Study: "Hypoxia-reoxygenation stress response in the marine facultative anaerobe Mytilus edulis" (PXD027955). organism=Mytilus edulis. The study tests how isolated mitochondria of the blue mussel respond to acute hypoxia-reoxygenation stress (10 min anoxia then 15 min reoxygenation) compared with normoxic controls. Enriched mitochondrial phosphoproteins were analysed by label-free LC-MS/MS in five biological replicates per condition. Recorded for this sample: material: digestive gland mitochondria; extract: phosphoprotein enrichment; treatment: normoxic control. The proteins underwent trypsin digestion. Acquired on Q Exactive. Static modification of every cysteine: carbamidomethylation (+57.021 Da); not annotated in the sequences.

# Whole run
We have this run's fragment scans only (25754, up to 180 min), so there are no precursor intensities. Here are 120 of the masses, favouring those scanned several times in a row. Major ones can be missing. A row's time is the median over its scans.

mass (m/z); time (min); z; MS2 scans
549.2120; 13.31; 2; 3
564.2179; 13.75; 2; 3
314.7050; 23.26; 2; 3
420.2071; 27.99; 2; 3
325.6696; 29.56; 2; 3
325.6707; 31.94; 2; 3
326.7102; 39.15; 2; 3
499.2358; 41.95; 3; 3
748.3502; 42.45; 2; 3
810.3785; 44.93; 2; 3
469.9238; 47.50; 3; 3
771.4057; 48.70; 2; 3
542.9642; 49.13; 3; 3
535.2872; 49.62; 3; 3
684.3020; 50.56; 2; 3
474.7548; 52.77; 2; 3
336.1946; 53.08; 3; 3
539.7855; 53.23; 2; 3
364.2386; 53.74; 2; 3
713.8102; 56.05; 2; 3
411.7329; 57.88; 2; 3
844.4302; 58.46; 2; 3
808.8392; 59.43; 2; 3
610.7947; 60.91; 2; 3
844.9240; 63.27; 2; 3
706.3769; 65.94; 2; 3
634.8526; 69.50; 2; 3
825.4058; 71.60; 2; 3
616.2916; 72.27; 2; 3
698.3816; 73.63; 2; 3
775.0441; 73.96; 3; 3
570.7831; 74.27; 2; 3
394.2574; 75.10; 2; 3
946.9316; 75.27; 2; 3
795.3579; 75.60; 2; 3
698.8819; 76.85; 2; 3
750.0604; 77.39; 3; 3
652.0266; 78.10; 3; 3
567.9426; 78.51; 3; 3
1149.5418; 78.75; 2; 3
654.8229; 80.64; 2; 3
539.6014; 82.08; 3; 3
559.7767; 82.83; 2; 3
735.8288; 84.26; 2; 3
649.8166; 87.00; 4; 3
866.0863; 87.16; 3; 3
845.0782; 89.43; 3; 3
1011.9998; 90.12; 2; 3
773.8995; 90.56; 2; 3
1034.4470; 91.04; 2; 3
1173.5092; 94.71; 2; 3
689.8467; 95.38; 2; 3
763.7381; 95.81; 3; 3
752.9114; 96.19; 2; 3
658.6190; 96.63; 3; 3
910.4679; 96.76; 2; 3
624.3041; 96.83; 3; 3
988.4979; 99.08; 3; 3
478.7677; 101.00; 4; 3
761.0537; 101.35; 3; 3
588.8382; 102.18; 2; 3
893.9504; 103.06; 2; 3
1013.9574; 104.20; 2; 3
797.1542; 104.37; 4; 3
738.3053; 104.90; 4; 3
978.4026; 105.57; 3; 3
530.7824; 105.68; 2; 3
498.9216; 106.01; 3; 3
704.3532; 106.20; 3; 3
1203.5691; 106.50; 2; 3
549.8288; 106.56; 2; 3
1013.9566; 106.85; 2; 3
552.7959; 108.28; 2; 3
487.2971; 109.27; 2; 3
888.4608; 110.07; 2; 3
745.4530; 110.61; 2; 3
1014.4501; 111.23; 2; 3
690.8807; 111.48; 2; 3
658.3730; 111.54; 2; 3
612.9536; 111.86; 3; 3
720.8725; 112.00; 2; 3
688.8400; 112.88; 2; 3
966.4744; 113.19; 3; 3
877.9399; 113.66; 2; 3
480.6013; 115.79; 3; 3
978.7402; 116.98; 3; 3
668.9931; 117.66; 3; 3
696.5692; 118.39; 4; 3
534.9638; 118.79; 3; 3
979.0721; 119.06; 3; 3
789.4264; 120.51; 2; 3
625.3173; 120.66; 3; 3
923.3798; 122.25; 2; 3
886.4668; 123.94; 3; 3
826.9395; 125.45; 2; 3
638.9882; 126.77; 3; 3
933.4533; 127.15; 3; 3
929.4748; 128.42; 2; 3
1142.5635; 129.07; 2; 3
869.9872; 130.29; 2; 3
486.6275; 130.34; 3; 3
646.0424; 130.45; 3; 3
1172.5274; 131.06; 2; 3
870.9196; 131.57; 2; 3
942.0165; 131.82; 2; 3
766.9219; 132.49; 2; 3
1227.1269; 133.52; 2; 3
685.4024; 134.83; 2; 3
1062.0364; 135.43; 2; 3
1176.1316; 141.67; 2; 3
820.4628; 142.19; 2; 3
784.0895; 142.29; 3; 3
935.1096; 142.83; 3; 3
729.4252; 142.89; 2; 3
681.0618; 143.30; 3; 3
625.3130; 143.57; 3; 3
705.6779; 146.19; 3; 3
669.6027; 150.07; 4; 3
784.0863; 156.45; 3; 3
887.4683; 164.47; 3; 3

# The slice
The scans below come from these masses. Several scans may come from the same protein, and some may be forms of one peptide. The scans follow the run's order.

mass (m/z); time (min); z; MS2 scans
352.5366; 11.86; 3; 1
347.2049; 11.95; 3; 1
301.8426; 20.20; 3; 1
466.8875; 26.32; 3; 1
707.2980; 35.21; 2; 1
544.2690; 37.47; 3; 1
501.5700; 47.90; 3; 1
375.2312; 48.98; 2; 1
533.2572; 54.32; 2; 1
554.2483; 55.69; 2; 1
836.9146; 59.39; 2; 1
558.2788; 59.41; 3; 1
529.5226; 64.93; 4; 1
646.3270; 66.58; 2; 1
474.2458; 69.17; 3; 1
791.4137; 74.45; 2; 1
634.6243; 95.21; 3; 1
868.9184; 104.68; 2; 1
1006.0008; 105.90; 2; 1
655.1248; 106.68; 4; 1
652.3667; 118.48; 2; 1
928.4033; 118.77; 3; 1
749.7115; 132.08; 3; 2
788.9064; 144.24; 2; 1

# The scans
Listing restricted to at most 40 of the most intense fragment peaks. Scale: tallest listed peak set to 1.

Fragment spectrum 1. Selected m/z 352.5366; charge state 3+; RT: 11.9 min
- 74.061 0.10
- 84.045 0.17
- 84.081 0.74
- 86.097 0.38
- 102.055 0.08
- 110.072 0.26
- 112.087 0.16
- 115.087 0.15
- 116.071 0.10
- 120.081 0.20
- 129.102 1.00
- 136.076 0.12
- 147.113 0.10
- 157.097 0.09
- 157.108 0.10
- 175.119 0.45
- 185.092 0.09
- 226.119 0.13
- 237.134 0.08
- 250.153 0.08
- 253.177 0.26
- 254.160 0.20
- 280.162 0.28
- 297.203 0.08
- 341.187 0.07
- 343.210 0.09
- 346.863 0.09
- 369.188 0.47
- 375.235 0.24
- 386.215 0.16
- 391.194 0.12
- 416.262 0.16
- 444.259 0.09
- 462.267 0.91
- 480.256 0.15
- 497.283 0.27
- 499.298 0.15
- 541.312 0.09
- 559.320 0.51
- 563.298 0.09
Peak annotations: 175.12 (y1 +R), 375.24 (y3 +SL), 559.32 (y5 +P(+15.99)A), 280.16 (y5++), 254.16 (b2 +RP), 369.19 (b3 +D), 497.28 (b4 +K), 341.19 (b6++ +P(+15.99)A), 157.11 (y1-H2O), 541.31 (y5-H2O), 237.13 (b2-NH3), 480.26 (b4-NH3), 346.86 (parent-NH3+++), 84.08 (imm(K-NH3)), 86.10 (imm(L/I)), 112.09 (imm(R-NH3))
Candidates, best first:
  RPDKP(+15.99)ASLR | 35%

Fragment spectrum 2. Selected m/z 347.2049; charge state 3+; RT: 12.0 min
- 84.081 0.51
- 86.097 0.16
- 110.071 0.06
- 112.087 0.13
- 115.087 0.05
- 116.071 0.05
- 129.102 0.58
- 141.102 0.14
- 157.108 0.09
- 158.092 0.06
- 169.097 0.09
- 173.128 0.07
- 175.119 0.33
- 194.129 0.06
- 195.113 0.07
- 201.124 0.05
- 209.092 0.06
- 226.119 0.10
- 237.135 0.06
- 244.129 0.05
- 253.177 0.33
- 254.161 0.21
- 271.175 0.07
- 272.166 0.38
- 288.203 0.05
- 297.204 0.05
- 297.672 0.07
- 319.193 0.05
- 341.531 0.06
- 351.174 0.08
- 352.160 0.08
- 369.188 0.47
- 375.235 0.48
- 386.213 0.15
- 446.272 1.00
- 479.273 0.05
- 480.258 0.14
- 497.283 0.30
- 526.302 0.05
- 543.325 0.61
Peak annotations: 175.12 (y1 +R), 288.20 (y2 +L), 375.24 (y3 +S), 446.27 (y4 +A), 543.33 (y5 +P), 272.17 (y5++), 254.16 (b2 +RP), 369.19 (b3 +D), 497.28 (b4 +K), 297.67 (b5++ +P), 157.11 (y1-H2O), 158.09 (y1-NH3), 271.18 (y2-NH3), 526.30 (y5-NH3), 237.14 (b2-NH3), 351.17 (b3-H2O), 352.16 (b3-NH3), 479.27 (b4-H2O), 480.26 (b4-NH3), 341.53 (parent-NH3+++), 141.10 (internal PA-CO), 169.10 (internal PA), 173.13 (internal SL-CO), 201.12 (internal SL), 244.13 (internal DK), 84.08 (imm(K-NH3)), 86.10 (imm(L/I)), 112.09 (imm(R-NH3))
Candidates, best first:
  RPDKPASLR | 99%

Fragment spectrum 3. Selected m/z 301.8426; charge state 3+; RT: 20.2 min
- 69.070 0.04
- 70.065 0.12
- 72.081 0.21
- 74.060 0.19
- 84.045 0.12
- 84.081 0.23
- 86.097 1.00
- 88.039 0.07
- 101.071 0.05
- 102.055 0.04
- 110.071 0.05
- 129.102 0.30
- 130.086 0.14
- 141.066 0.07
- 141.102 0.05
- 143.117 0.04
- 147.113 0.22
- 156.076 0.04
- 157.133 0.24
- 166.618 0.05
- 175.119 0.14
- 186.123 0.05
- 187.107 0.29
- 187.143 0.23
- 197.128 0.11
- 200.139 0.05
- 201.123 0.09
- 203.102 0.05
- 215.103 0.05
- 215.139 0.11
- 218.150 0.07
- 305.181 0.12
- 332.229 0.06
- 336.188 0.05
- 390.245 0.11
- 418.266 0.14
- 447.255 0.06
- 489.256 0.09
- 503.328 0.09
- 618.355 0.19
Peak annotations: 147.11 (y1 +K), 74.06 (y1++), 332.23 (y3 +GK), 166.62 (y3++), 447.26 (y4 +D), 215.14 (b2 +TI), 129.10 (y1-H2O), 130.09 (y1-NH3), 336.19 (y6-H2O++), 197.13 (b2-H2O), 187.14 (a2), 186.12 (internal GK), 84.05 (imm(E-H2O)), 84.08 (imm(K-NH3)), 86.10 (imm(L/I)), 88.04 (imm(D)), 102.06 (imm(E))
Candidates, best first:
  TIELDGKK | 95%

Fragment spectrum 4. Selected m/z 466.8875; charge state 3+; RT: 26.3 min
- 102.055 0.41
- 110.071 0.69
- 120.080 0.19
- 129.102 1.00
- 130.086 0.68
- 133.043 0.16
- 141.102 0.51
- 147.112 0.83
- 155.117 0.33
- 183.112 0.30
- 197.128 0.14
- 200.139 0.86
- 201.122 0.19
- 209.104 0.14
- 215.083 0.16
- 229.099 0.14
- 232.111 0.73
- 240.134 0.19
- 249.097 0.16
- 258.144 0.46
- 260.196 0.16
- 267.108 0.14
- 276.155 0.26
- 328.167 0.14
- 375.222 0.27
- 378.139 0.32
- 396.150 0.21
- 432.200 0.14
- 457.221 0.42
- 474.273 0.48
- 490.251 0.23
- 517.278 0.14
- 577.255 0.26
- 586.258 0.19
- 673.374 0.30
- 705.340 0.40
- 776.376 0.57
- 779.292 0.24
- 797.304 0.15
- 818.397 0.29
Peak annotations: 147.11 (y1 +K), 276.16 (y2 +E), 375.22 (y3 +V), 490.25 (y4 +D), 705.34 (y6 +SQ), 776.38 (y7 +A), 457.22 (y8++ +H), 586.26 (y10++ +EE), 129.10 (y1-H2O), 130.09 (y1-NH3), 258.14 (y2-H2O), 577.26 (y10-H2O++), 200.14 (a2), 209.10 (internal HA), 249.10 (internal EH-H2O), 267.11 (internal EH), 378.14 (internal EEH-H2O), 396.15 (internal EEH), 102.06 (imm(E)), 110.07 (imm(H))
Candidates, best first:
  NIEEHASQDVEK | 99%

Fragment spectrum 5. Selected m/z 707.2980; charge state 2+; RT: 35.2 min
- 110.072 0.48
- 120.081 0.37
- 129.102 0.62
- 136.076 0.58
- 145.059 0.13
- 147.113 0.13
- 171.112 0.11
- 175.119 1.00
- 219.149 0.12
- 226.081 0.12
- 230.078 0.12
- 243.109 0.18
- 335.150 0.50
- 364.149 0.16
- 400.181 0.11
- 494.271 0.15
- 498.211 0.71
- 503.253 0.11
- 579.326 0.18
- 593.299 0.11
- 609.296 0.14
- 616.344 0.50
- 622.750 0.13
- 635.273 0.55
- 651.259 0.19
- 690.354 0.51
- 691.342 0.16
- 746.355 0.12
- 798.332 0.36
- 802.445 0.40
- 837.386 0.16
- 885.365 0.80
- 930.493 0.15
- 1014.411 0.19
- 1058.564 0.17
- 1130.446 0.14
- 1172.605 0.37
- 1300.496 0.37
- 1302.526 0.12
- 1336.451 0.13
Peak annotations: 175.12 (y1 +R), 335.15 (y2 +C), 498.21 (y3 +Y), 635.27 (y4 +H), 798.33 (y5 +Y), 885.37 (y6 +S), 1014.41 (y7 +E), 1300.50 (y10 +GND), 171.11 (b2 +IG), 400.18 (b4 +ND), 230.08 (internal ND), 110.07 (imm(H)), 136.08 (imm(Y))
Candidates, best first:
  IGNDESYHYCR | 99%

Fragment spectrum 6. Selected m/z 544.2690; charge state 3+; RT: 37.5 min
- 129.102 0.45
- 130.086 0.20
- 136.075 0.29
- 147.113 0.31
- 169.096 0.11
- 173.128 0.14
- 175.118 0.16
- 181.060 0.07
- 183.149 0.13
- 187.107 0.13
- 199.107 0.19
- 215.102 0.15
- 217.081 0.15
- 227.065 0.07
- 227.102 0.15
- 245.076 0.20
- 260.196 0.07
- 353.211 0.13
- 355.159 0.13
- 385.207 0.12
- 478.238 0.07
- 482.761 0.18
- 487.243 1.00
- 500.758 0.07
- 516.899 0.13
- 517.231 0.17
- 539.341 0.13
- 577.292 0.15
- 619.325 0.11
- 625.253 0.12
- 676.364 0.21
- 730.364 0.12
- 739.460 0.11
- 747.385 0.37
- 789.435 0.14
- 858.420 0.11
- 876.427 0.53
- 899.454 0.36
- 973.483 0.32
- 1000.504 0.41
Peak annotations: 147.11 (y1 +K), 899.45 (y8), 1000.50 (y9 +T), 500.76 (y9++), 215.10 (b2 +VD), 129.10 (y1-H2O), 130.09 (y1-NH3), 187.11 (a2)
Candidates, best first:
  VDESSLTGESDHVKK | 90%

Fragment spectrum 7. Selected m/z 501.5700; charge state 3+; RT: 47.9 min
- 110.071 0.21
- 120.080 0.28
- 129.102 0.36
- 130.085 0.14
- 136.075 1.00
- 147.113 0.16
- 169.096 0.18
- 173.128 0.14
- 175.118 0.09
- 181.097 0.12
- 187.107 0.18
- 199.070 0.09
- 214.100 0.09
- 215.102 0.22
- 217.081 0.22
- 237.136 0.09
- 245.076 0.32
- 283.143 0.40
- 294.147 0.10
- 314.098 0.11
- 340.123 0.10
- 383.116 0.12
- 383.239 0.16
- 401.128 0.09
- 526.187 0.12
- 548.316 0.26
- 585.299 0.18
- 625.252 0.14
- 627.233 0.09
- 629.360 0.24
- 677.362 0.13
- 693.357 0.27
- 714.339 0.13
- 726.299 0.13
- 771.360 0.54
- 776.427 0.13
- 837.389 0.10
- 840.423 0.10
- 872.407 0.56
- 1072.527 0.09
Relative to scan 6, this peptide measures about 128.10 Da lighter. The peaks in common include that scan's b2 and y1. Shifted by that mass: that scan's y8 to 771.36 (y7 here), y9 to 872.41 (y8 here).
Peak annotations: 147.11 (y1 +K), 383.24 (y3 +HV), 585.30 (y5 +SD), 714.34 (y6 +E), 771.36 (y7 +G), 872.41 (y8 +T), 1072.53 (y10 +SL), 215.10 (b2 +VD), 129.10 (y1-H2O), 130.09 (y1-NH3), 187.11 (a2), 340.12 (internal SDH), 110.07 (imm(H))
Candidates, best first:
  VDESSLTGESDHVK | 99%

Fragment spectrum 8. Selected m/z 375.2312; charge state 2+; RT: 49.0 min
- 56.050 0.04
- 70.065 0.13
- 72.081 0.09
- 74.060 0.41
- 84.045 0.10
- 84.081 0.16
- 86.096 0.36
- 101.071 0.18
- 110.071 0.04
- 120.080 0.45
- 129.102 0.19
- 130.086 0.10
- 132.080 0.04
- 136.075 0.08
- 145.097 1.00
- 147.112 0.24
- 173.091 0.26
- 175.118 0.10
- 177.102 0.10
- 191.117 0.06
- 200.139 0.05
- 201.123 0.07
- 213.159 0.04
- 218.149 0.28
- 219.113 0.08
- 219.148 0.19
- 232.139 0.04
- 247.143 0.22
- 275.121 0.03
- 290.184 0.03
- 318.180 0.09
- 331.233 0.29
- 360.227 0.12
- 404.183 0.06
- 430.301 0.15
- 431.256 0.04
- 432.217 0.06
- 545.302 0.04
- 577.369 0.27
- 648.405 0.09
Peak annotations: 147.11 (y1 +K), 218.15 (y2 +A), 331.23 (y3 +L), 430.30 (y4 +V), 577.37 (y5 +F), 648.41 (y6 +A), 173.09 (b2 +TA), 129.10 (y1-H2O), 130.09 (y1-NH3), 200.14 (y2-H2O), 201.12 (y2-NH3), 74.06 (a1), 145.10 (a2), 191.12 (internal AF-CO), 213.16 (internal VL), 219.11 (internal AF), 219.15 (internal FV-CO), 247.14 (internal FV), 318.18 (internal AFV), 360.23 (internal FVL), 72.08 (imm(V)), 84.08 (imm(K-NH3)), 86.10 (imm(L/I)), 120.08 (imm(F))
Candidates, best first:
  TAFVLAK | 99%

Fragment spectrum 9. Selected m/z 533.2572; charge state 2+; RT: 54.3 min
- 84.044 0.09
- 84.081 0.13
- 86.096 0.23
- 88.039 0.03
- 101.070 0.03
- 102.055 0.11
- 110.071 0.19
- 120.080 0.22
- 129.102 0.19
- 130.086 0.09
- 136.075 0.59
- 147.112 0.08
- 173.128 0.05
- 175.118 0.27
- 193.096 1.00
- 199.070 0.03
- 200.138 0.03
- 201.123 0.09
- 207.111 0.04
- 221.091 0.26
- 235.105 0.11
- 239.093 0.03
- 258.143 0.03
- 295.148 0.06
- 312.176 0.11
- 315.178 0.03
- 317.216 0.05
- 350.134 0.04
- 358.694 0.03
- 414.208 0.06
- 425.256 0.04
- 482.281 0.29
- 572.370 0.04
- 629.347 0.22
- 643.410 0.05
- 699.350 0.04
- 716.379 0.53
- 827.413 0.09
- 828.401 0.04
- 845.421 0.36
Peak annotations: 175.12 (y1 +R), 312.18 (y2 +H), 425.26 (y3 +L), 482.28 (y4 +G), 629.35 (y5 +F), 315.18 (y5++), 716.38 (y6 +S), 358.69 (y6++), 845.42 (y7 +E), 221.09 (b2 +GY), 350.13 (b3 +E), 295.15 (y2-NH3), 699.35 (y6-NH3), 827.41 (y7-H2O), 828.40 (y7-NH3), 414.21 (y7-H2O++), 193.10 (a2), 207.11 (internal SF-CO), 235.11 (internal SF), 84.04 (imm(E-H2O)), 86.10 (imm(L/I)), 102.06 (imm(E)), 110.07 (imm(H)), 120.08 (imm(F)), 136.08 (imm(Y))
Candidates, best first:
  GYESFGLHR | 99%

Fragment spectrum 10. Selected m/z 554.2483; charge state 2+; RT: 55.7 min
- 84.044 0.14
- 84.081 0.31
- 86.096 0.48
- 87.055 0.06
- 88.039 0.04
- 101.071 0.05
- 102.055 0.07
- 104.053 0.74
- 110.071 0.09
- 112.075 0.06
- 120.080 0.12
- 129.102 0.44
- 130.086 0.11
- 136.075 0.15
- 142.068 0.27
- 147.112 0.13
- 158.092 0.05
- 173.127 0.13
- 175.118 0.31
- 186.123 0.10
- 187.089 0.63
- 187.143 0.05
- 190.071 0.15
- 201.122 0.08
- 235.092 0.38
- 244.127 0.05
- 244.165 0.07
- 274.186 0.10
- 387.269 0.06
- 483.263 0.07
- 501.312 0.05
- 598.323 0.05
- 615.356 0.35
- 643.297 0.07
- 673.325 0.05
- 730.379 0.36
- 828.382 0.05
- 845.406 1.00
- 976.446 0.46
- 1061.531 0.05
Peak annotations: 175.12 (y1 +R), 274.19 (y2 +V), 387.27 (y3 +L), 501.31 (y4 +N), 615.36 (y5 +N), 730.38 (y6 +D), 845.41 (y7 +D), 976.45 (y8 +M), 158.09 (y1-NH3), 598.32 (y5-NH3), 828.38 (y7-NH3), 235.09 (a2), 86.10 (imm(L/I)), 87.06 (imm(N)), 88.04 (imm(D)), 104.05 (imm(M))
Candidates, best first:
  MMDDNNLVR | 99%

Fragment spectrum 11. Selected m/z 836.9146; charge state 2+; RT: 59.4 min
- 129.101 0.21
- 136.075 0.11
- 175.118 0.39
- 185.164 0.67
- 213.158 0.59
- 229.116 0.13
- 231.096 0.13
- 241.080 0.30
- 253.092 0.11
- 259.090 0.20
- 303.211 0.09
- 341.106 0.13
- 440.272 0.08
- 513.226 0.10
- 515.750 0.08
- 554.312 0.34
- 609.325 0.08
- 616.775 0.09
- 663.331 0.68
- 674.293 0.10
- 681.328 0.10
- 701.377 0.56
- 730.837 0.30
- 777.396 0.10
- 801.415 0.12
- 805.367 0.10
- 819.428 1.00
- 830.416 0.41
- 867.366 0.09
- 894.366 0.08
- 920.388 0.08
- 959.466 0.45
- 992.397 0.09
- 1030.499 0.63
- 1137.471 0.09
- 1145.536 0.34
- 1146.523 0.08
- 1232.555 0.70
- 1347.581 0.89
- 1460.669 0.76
Peak annotations: 175.12 (y1 +R), 303.21 (y2 +K), 440.27 (y3 +H), 554.31 (y5 +GG), 701.38 (y6 +F), 830.42 (y7 +E), 959.47 (y8 +E), 1030.50 (y9 +A), 515.75 (y9++), 1145.54 (y10 +D), 1232.56 (y11 +S), 616.78 (y11++), 1347.58 (y12 +D), 674.29 (y12++), 1460.67 (y13 +L), 730.84 (y13++), 213.16 (b2 +LV), 185.16 (a2), 229.12 (internal LD), 231.10 (internal EE-CO), 241.08 (internal EE-H2O), 259.09 (internal EE)
Candidates, best first:
  LVLDSDAEEFGGHKR | 99%

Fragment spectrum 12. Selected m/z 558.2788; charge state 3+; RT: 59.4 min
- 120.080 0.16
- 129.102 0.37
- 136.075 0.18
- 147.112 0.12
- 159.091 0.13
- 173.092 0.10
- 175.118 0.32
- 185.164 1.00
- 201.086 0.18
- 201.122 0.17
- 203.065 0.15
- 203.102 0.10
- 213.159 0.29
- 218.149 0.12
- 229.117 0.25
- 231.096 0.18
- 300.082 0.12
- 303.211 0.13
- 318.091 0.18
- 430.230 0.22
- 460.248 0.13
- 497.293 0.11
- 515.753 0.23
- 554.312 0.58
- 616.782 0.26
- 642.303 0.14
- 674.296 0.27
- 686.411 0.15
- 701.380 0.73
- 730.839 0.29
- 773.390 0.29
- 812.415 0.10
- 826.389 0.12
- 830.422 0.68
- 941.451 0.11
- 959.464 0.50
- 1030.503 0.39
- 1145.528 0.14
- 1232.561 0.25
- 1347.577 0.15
The same neutral mass as scan 11, in a different charge state and at about the same time. Shared peaks include scan 11's y9, y9++, y10, y11, y11++, y12, y12++ and y13++.
Peak annotations: 175.12 (y1 +R), 303.21 (y2 +K), 497.29 (y4 +GH), 554.31 (y5 +G), 701.38 (y6 +F), 830.42 (y7 +E), 959.46 (y8 +E), 1030.50 (y9 +A), 515.75 (y9++), 1145.53 (y10 +D), 1232.56 (y11 +S), 616.78 (y11++), 1347.58 (y12 +D), 674.30 (y12++), 730.84 (y13++ +L), 213.16 (b2 +LV), 812.42 (y7-H2O), 941.45 (y8-H2O), 185.16 (a2), 173.09 (internal AE-CO), 201.09 (internal AE), 201.12 (internal LD-CO), 203.07 (internal DS), 229.12 (internal LD), 300.08 (internal DSD-H2O), 318.09 (internal DSD), 120.08 (imm(F))
Candidates, best first:
  LVLDSDAEEFGGHKR | 99%

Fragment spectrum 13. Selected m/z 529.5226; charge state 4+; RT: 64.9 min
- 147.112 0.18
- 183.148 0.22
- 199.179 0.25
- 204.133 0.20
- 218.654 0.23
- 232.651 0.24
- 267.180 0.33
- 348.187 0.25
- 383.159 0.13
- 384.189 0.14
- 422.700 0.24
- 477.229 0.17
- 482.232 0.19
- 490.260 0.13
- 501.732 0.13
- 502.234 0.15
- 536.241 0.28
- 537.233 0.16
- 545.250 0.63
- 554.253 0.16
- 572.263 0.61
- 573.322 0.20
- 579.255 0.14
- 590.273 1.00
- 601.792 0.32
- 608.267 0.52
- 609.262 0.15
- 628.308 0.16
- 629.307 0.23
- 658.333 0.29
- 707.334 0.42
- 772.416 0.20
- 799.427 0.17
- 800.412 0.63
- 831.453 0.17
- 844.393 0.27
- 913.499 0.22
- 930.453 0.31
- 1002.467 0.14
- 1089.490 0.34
Peak annotations: 147.11 (y1 +K), 204.13 (y2 +G), 348.19 (y4 +GS), 477.23 (y5 +E), 608.27 (y6 +M), 707.33 (y7 +V), 844.39 (y8 +H), 422.70 (y8++), 1002.47 (y10 +GT), 501.73 (y10++), 1089.49 (y11 +S), 545.25 (y11++), 601.79 (y12++ +L), 658.33 (y13++ +L), 590.27 (b6), 800.41 (b8 +PI), 913.50 (b9 +L), 536.24 (y11-H2O++), 384.19 (b4-H2O), 572.26 (b6-H2O), 772.42 (a8), 502.23 (y10++ iso1)
Candidates, best first:
  KGESTSPILLSGTHVMEGSGK | 99%

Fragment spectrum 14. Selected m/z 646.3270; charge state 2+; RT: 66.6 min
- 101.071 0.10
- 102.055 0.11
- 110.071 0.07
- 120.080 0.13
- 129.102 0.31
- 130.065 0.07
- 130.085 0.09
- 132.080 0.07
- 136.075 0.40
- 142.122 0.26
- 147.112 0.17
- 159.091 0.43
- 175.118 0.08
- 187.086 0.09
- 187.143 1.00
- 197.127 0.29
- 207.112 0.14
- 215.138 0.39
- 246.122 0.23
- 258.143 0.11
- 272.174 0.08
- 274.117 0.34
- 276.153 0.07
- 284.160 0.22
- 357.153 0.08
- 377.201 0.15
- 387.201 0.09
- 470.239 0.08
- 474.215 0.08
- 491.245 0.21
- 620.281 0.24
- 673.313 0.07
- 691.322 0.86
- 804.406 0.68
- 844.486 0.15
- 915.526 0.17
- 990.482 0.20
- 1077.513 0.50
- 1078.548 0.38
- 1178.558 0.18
Peak annotations: 147.11 (y1 +K), 276.15 (y2 +E), 377.20 (y3 +T), 491.25 (y4 +N), 620.28 (y5 +E), 691.32 (y6 +A), 804.41 (y7 +I), 990.48 (y8 +W), 1077.51 (y9 +S), 1178.56 (y10 +T), 215.14 (b2 +IT), 129.10 (y1-H2O), 130.09 (y1-NH3), 258.14 (y2-H2O), 474.22 (y4-NH3), 673.31 (y6-H2O), 197.13 (b2-H2O), 284.16 (b3-H2O), 470.24 (b4-H2O), 187.14 (a2), 246.12 (internal SW-CO), 274.12 (internal SW), 387.20 (internal SWI), 102.06 (imm(E)), 159.09 (imm(W))
Candidates, best first:
  ITSWIAENTEK | 99%

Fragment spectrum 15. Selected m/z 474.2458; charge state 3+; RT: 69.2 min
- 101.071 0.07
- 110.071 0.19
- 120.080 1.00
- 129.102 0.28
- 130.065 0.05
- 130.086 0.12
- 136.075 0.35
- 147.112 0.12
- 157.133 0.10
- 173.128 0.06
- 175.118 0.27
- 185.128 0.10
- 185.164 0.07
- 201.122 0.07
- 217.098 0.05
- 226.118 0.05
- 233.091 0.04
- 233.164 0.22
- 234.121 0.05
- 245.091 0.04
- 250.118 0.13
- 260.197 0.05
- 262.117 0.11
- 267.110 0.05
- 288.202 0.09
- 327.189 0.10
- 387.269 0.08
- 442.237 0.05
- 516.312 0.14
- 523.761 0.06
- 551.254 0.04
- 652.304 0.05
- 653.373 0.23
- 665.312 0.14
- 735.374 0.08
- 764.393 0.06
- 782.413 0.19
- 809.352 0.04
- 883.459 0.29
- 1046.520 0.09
Peak annotations: 175.12 (y1 +R), 288.20 (y2 +L), 387.27 (y3 +V), 516.31 (y4 +E), 653.37 (y5 +H), 327.19 (y5++), 782.41 (y6 +E), 883.46 (y7 +T), 442.24 (y7++), 1046.52 (y8 +Y), 523.76 (y8++), 233.16 (a2), 234.12 (internal FN-CO), 262.12 (internal FN), 267.11 (internal EH), 110.07 (imm(H)), 120.08 (imm(F)), 136.08 (imm(Y))
Candidates, best first:
  LFNYTEHEVLR | 99%

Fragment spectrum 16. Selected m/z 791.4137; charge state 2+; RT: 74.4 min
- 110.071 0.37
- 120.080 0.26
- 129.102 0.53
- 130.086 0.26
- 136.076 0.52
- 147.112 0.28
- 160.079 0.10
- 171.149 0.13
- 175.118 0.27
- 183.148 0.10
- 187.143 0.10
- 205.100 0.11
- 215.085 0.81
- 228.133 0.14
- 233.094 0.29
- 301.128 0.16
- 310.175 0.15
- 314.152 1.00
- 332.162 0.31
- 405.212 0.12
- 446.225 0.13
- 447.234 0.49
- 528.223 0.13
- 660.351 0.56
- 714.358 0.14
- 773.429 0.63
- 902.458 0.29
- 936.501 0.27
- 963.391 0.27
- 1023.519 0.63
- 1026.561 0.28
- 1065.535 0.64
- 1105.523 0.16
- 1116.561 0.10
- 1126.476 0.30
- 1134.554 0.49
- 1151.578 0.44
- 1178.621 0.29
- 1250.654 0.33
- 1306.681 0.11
Peak annotations: 147.11 (y1 +K), 310.18 (y2 +Y), 447.23 (y3 +H), 660.35 (y6 +GGV), 773.43 (y7 +I), 936.50 (y8 +Y), 1023.52 (y9 +S), 1151.58 (y10 +Q), 1250.65 (y11 +V), 233.09 (b2 +MT), 332.16 (b3 +V), 129.10 (y1-H2O), 130.09 (y1-NH3), 1134.55 (y10-NH3), 215.09 (b2-H2O), 314.15 (b3-H2O), 205.10 (a2), 228.13 (internal VQ), 301.13 (internal HY), 110.07 (imm(H)), 136.08 (imm(Y))
Candidates, best first:
  MTVVQSYIGGVHYK | 90%

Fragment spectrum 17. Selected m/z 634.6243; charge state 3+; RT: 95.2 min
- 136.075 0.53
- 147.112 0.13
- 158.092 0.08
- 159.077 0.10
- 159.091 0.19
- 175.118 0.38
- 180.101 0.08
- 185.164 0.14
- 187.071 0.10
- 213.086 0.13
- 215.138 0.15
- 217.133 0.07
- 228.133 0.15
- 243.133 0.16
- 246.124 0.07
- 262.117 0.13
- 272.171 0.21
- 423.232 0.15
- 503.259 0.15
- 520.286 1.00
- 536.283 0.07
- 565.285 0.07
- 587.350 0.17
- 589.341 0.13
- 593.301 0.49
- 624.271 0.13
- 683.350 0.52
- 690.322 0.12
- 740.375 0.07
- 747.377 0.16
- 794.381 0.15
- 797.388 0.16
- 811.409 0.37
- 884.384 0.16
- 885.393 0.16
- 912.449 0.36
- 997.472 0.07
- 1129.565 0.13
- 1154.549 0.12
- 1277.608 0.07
Peak annotations: 175.12 (y1 +R), 423.23 (y3 +FT), 520.29 (y4 +P), 683.35 (y5 +Y), 811.41 (y6 +Q), 912.45 (y7 +T), 1154.55 (y9 +NQ), 187.07 (b2 +GE), 158.09 (y1-NH3), 503.26 (y4-NH3), 794.38 (y6-NH3), 159.08 (a2), 262.12 (internal FN), 136.08 (imm(Y)), 159.09 (imm(W))
Candidates, best first:
  GEFNNWNQTQYPFTR | 99%

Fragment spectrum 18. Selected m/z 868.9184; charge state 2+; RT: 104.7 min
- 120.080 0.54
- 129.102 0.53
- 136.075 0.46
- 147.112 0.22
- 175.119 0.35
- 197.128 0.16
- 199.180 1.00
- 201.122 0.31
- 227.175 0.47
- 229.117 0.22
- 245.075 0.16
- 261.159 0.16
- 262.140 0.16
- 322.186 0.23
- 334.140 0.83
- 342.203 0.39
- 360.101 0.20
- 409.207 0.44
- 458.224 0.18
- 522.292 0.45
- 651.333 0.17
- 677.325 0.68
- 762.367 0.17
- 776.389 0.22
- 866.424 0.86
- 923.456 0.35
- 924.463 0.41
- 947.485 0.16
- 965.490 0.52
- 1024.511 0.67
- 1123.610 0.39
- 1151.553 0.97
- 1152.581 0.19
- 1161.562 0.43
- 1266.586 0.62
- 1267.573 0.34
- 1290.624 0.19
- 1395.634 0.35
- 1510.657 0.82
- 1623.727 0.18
Peak annotations: 147.11 (y1 +K), 262.14 (y2 +D), 409.21 (y3 +F), 522.29 (y4 +L), 651.33 (y5 +E), 866.42 (y7 +SQ), 965.49 (y8 +V), 1151.55 (y10 +GE), 1266.59 (y11 +D), 1395.63 (y12 +E), 1510.66 (y13 +D), 1623.73 (y14 +L), 227.18 (b2 +IL), 342.20 (b3 +D), 129.10 (y1-H2O), 762.37 (y6-NH3), 947.49 (y8-H2O), 199.18 (a2), 201.12 (internal LD-CO), 229.12 (internal LD), 245.08 (internal DE), 261.16 (internal LF), 360.10 (internal DED), 458.22 (internal SQEL), 120.08 (imm(F))
Candidates, best first:
  ILDEDGEVSQELFDK | 99%

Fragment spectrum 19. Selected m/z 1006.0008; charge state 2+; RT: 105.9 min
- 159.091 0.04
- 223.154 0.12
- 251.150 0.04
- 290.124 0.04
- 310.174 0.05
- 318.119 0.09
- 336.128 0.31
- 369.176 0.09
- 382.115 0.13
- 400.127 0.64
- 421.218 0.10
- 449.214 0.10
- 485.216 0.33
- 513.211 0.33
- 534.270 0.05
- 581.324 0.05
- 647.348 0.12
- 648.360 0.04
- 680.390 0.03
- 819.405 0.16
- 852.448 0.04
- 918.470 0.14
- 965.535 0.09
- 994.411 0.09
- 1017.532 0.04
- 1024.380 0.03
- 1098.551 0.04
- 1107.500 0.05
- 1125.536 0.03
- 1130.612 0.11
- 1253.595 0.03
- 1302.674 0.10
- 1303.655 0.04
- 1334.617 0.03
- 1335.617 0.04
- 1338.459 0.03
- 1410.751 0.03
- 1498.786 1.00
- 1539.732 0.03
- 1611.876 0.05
Peak annotations: 534.27 (y4), 647.35 (y5 +I), 819.41 (y7 +GD), 918.47 (y8 +V), 1017.53 (y9 +V), 1130.61 (y10 +L), 1302.67 (y12 +GD), 1498.79 (y14 +PV), 1611.88 (y15 +I), 400.13 (b3 +DM(+15.99)H), 513.21 (b4 +I), 336.13 (b3-CH4SO), 382.12 (b3-H2O), 449.21 (b4-CH4SO), 485.22 (a4), 223.15 (internal HI-CO), 251.15 (internal HI), 369.18 (internal PVGD), 581.32 (internal PVGDLV)
Candidates, best first:
  DM(+15.99)HIPVGDLVVGDICQVK | 99%

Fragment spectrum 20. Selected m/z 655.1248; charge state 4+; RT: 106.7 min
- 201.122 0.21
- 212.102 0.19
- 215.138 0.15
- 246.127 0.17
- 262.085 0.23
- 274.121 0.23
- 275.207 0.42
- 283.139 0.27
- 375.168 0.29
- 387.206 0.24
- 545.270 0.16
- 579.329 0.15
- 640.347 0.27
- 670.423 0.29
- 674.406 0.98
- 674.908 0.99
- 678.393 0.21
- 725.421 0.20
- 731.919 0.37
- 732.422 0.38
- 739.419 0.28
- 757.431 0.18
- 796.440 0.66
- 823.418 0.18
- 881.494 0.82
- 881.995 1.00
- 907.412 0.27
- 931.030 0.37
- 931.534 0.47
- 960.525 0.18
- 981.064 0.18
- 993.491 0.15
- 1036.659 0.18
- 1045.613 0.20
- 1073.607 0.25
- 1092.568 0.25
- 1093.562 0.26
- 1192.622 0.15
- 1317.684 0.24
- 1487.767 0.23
Peak annotations: 275.21 (y2 +KK), 670.42 (y6), 674.41 (y12++), 731.92 (y13++ +D), 796.44 (y14++ +E), 881.49 (y16++ +GI), 931.03 (y17++ +V), 545.27 (b5), 757.43 (b7 +LV), 640.35 (b6-H2O), 739.42 (b7-H2O), 283.14 (internal PNA), 375.17 (internal LTC), 387.21 (internal CLL), 678.39 (internal PVRPEV), 674.91 (y12++ iso1), 732.42 (y13++ iso1), 882.00 (y16++ iso1), 931.53 (y17++ iso1)
Candidates, best first:
  GLTCLLVVGIEDPVRPEVPNAIKK | 90%

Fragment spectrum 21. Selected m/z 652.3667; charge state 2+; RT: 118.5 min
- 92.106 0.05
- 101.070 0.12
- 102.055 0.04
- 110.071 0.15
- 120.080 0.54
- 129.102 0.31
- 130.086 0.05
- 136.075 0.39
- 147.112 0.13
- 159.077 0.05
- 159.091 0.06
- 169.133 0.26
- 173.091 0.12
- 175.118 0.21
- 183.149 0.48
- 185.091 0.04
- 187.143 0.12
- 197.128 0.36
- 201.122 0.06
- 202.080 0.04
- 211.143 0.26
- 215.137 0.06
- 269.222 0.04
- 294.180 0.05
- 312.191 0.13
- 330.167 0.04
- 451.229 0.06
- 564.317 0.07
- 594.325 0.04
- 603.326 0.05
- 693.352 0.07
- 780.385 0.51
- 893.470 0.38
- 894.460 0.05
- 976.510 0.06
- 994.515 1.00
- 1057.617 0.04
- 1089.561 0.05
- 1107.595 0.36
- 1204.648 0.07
Peak annotations: 175.12 (y1 +R), 451.23 (y3 +FE), 564.32 (y4 +I), 693.35 (y5 +E), 780.39 (y6 +S), 893.47 (y7 +L), 994.52 (y8 +T), 1107.60 (y9 +I), 1204.65 (y10 +P), 197.13 (b2 +VP), 976.51 (y8-H2O), 169.13 (a2), 183.15 (internal PI-CO), 187.14 (internal IT-CO), 201.12 (internal LS), 211.14 (internal PI), 215.14 (internal IT), 294.18 (internal PIT-H2O), 312.19 (internal PIT), 330.17 (internal LSE), 102.06 (imm(E)), 120.08 (imm(F))
Candidates, best first:
  VPITLSEIFER | 99%

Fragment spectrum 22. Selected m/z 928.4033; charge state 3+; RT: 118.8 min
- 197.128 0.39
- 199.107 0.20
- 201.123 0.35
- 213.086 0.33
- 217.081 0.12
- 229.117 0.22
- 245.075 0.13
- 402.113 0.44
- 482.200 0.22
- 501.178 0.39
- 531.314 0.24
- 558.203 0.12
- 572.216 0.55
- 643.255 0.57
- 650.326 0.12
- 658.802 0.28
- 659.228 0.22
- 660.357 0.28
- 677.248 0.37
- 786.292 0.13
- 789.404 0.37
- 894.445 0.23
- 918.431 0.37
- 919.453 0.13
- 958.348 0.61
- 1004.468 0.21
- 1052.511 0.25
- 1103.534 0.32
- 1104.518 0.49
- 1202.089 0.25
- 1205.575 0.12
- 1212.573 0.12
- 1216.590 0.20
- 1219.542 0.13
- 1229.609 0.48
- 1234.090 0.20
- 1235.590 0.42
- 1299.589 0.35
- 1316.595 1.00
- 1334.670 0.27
Peak annotations: 531.31 (y5), 660.36 (y6 +E), 789.40 (y7 +E), 918.43 (y8 +E), 1104.52 (y9 +W), 1219.54 (y10 +D), 1316.60 (y11 +P), 658.80 (y11++), 1299.59 (y11-NH3), 786.29 (internal PDWEEE)
Candidates, best first:
  GESDGVNDVTFSEEPDWEEEGDIVK selected as M+1 | 85%

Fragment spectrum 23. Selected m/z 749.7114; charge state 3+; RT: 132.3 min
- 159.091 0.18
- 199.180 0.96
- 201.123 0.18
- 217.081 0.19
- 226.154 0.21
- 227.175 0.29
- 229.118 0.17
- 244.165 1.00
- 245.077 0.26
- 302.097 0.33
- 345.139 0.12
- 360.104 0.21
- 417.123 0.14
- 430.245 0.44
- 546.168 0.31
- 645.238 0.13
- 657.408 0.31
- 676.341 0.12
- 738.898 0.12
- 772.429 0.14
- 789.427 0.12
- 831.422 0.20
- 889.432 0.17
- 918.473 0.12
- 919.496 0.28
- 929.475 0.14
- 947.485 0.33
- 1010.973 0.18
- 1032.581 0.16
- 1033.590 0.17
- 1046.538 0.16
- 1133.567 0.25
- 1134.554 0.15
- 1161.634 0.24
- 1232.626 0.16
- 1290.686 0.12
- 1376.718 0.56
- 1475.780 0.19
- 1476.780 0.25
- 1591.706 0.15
Against scan 18, this peptide measures about 510.29 Da heavier. Recurring here: scan 18's b2. Moved by the same mass: scan 18's y1 to 657.41 (y5 here), y2 to 772.43 (y6 here), y3 to 919.50 (y7 here), y4 to 1032.58 (y8 here), y5 to 1161.63 (y9 here).
Peak annotations: 244.17 (y2 +PK), 430.25 (y3 +W), 657.41 (y5 +KV), 772.43 (y6 +D), 919.50 (y7 +F), 1032.58 (y8 +L), 1161.63 (y9 +E), 1376.72 (y11 +SQ), 1475.78 (y12 +V), 831.42 (y14++ +GE), 1010.97 (y17++ +DED), 227.18 (b2 +IL), 226.15 (y2-H2O), 199.18 (a2), 201.12 (internal LD-CO), 217.08 (internal DE-CO), 229.12 (internal LD), 245.08 (internal DE), 302.10 (internal EDG), 345.14 (internal SQE), 360.10 (internal DED), 417.12 (internal DEDG), 159.09 (imm(W)), 1033.59 (y8 iso1), 1476.78 (y12 iso1)
Candidates, best first:
  ILDEDGEVSQELFDKVWPK | 99%

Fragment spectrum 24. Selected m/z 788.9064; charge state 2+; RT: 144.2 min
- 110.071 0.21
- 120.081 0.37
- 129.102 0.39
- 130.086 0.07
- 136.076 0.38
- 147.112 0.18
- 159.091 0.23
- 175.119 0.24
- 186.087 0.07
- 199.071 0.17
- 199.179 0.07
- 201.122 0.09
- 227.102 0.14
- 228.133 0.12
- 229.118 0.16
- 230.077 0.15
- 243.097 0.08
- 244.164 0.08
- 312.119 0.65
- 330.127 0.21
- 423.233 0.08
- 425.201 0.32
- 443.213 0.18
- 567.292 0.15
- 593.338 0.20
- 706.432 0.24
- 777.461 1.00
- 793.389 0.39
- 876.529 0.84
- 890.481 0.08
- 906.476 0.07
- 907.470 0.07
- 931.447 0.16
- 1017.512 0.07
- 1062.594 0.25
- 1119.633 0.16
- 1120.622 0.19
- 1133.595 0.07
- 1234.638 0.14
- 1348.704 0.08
Peak annotations: 175.12 (y1 +R), 423.23 (y3 +FT), 593.34 (y5 +AV), 706.43 (y6 +L), 777.46 (y7 +A), 876.53 (y8 +V), 1062.59 (y9 +W), 1119.63 (y10 +G), 1234.64 (y11 +D), 1348.70 (y12 +N), 229.12 (b2 +LD), 201.12 (a2), 230.08 (internal DN), 120.08 (imm(F)), 159.09 (imm(W))
Candidates, best first:
  LDNDGWVALAVFTR | 99%

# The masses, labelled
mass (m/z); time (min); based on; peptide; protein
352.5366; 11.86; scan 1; RPDKP(+15.99)ASLR (only a guess); 1,4-alpha-glucan branching enzyme (A0A8S3RKR2), if the peptide is right
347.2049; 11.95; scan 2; RPDKPASLR; 1,4-alpha-glucan branching enzyme (A0A8S3RKR2)
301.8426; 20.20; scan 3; TIELDGKK; RAB8A (A0A8S3Q4M6)
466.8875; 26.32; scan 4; NIEEHASQDVEK; RAB8A (A0A8S3Q4M6)
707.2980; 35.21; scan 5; IGNDESYHYCR; 1,4-alpha-glucan branching enzyme (A0A8S3RKR2)
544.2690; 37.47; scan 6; VDESSLTGESDHVKK; Calcium-transporting ATPase (A0A8S3TCB2)
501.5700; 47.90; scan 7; VDESSLTGESDHVK; Calcium-transporting ATPase (A0A8S3TCB2)
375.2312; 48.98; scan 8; TAFVLAK; 1,4-alpha-glucan branching enzyme (A0A8S3RKR2)
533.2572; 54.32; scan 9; GYESFGLHR; 1,4-alpha-glucan branching enzyme (A0A8S3RKR2)
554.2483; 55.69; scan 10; MMDDNNLVR; Calcium-transporting ATPase (A0A8S3TCB2)
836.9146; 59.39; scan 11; LVLDSDAEEFGGHKR; 1,4-alpha-glucan branching enzyme (A0A8S3RKR2)
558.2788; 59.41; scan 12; LVLDSDAEEFGGHKR; 1,4-alpha-glucan branching enzyme (A0A8S3RKR2)
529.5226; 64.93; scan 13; KGESTSPILLSGTHVMEGSGK; Calcium-transporting ATPase (A0A8S3TCB2)
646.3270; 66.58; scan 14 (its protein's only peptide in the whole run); ITSWIAENTEK; choline-phosphate cytidylyltransferase (A0A8S3R050) (rests on one peptide)
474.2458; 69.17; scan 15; LFNYTEHEVLR; 1,4-alpha-glucan branching enzyme (A0A8S3RKR2)
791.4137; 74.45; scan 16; MTVVQSYIGGVHYK; Calcium-transporting ATPase (A0A8S3TCB2)
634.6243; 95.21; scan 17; GEFNNWNQTQYPFTR; 1,4-alpha-glucan branching enzyme (A0A8S3RKR2)
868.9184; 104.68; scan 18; ILDEDGEVSQELFDK; Calcium-transporting ATPase (A0A8S3TCB2)
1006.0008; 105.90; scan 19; DM(+15.99)HIPVGDLVVGDICQVK; Calcium-transporting ATPase (A0A8S3TCB2)
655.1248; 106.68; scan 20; GLTCLLVVGIEDPVRPEVPNAIKK; Calcium-transporting ATPase (A0A8S3TCB2)
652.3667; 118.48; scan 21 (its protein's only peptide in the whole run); VPITLSEIFER; Uncharacterized protein (A0A8S3RK19) (rests on one peptide)
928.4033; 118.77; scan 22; GESDGVNDVTFSEEPDWEEEGDIVK selected as M+1; Calcium-transporting ATPase (A0A8S3TCB2)
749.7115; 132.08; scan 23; ILDEDGEVSQELFDKVWPK; Calcium-transporting ATPase (A0A8S3TCB2)
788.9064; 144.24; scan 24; LDNDGWVALAVFTR; LA (A0A8S3V785)

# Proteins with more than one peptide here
- Scans 2, 5, 8, 9, 11, 12, 15 and 17: 7 peptides of 1,4-alpha-glucan branching enzyme (MEDL_23370, A0A8S3RKR2). These scans cover residues 57-65, 87-101, 177-185, 314-324, 542-552, 637-651 and 680-686 of its 688 residues. Scan 1 may belong here too.
- Scans 3 and 4: 2 peptides of RAB8A (MEDL_5501, A0A8S3Q4M6). These scans cover residues 49-56 and 105-116 of its 212 residues.
- Scans 6, 7, 10, 13, 16, 18, 19, 20, 22 and 23: 10 peptides of Calcium-transporting ATPase (MEDL_42042, A0A8S3TCB2). These scans cover residues 187-204, 223-257, 460-468, 495-508, 666-714 and 761-779 of its 972 residues.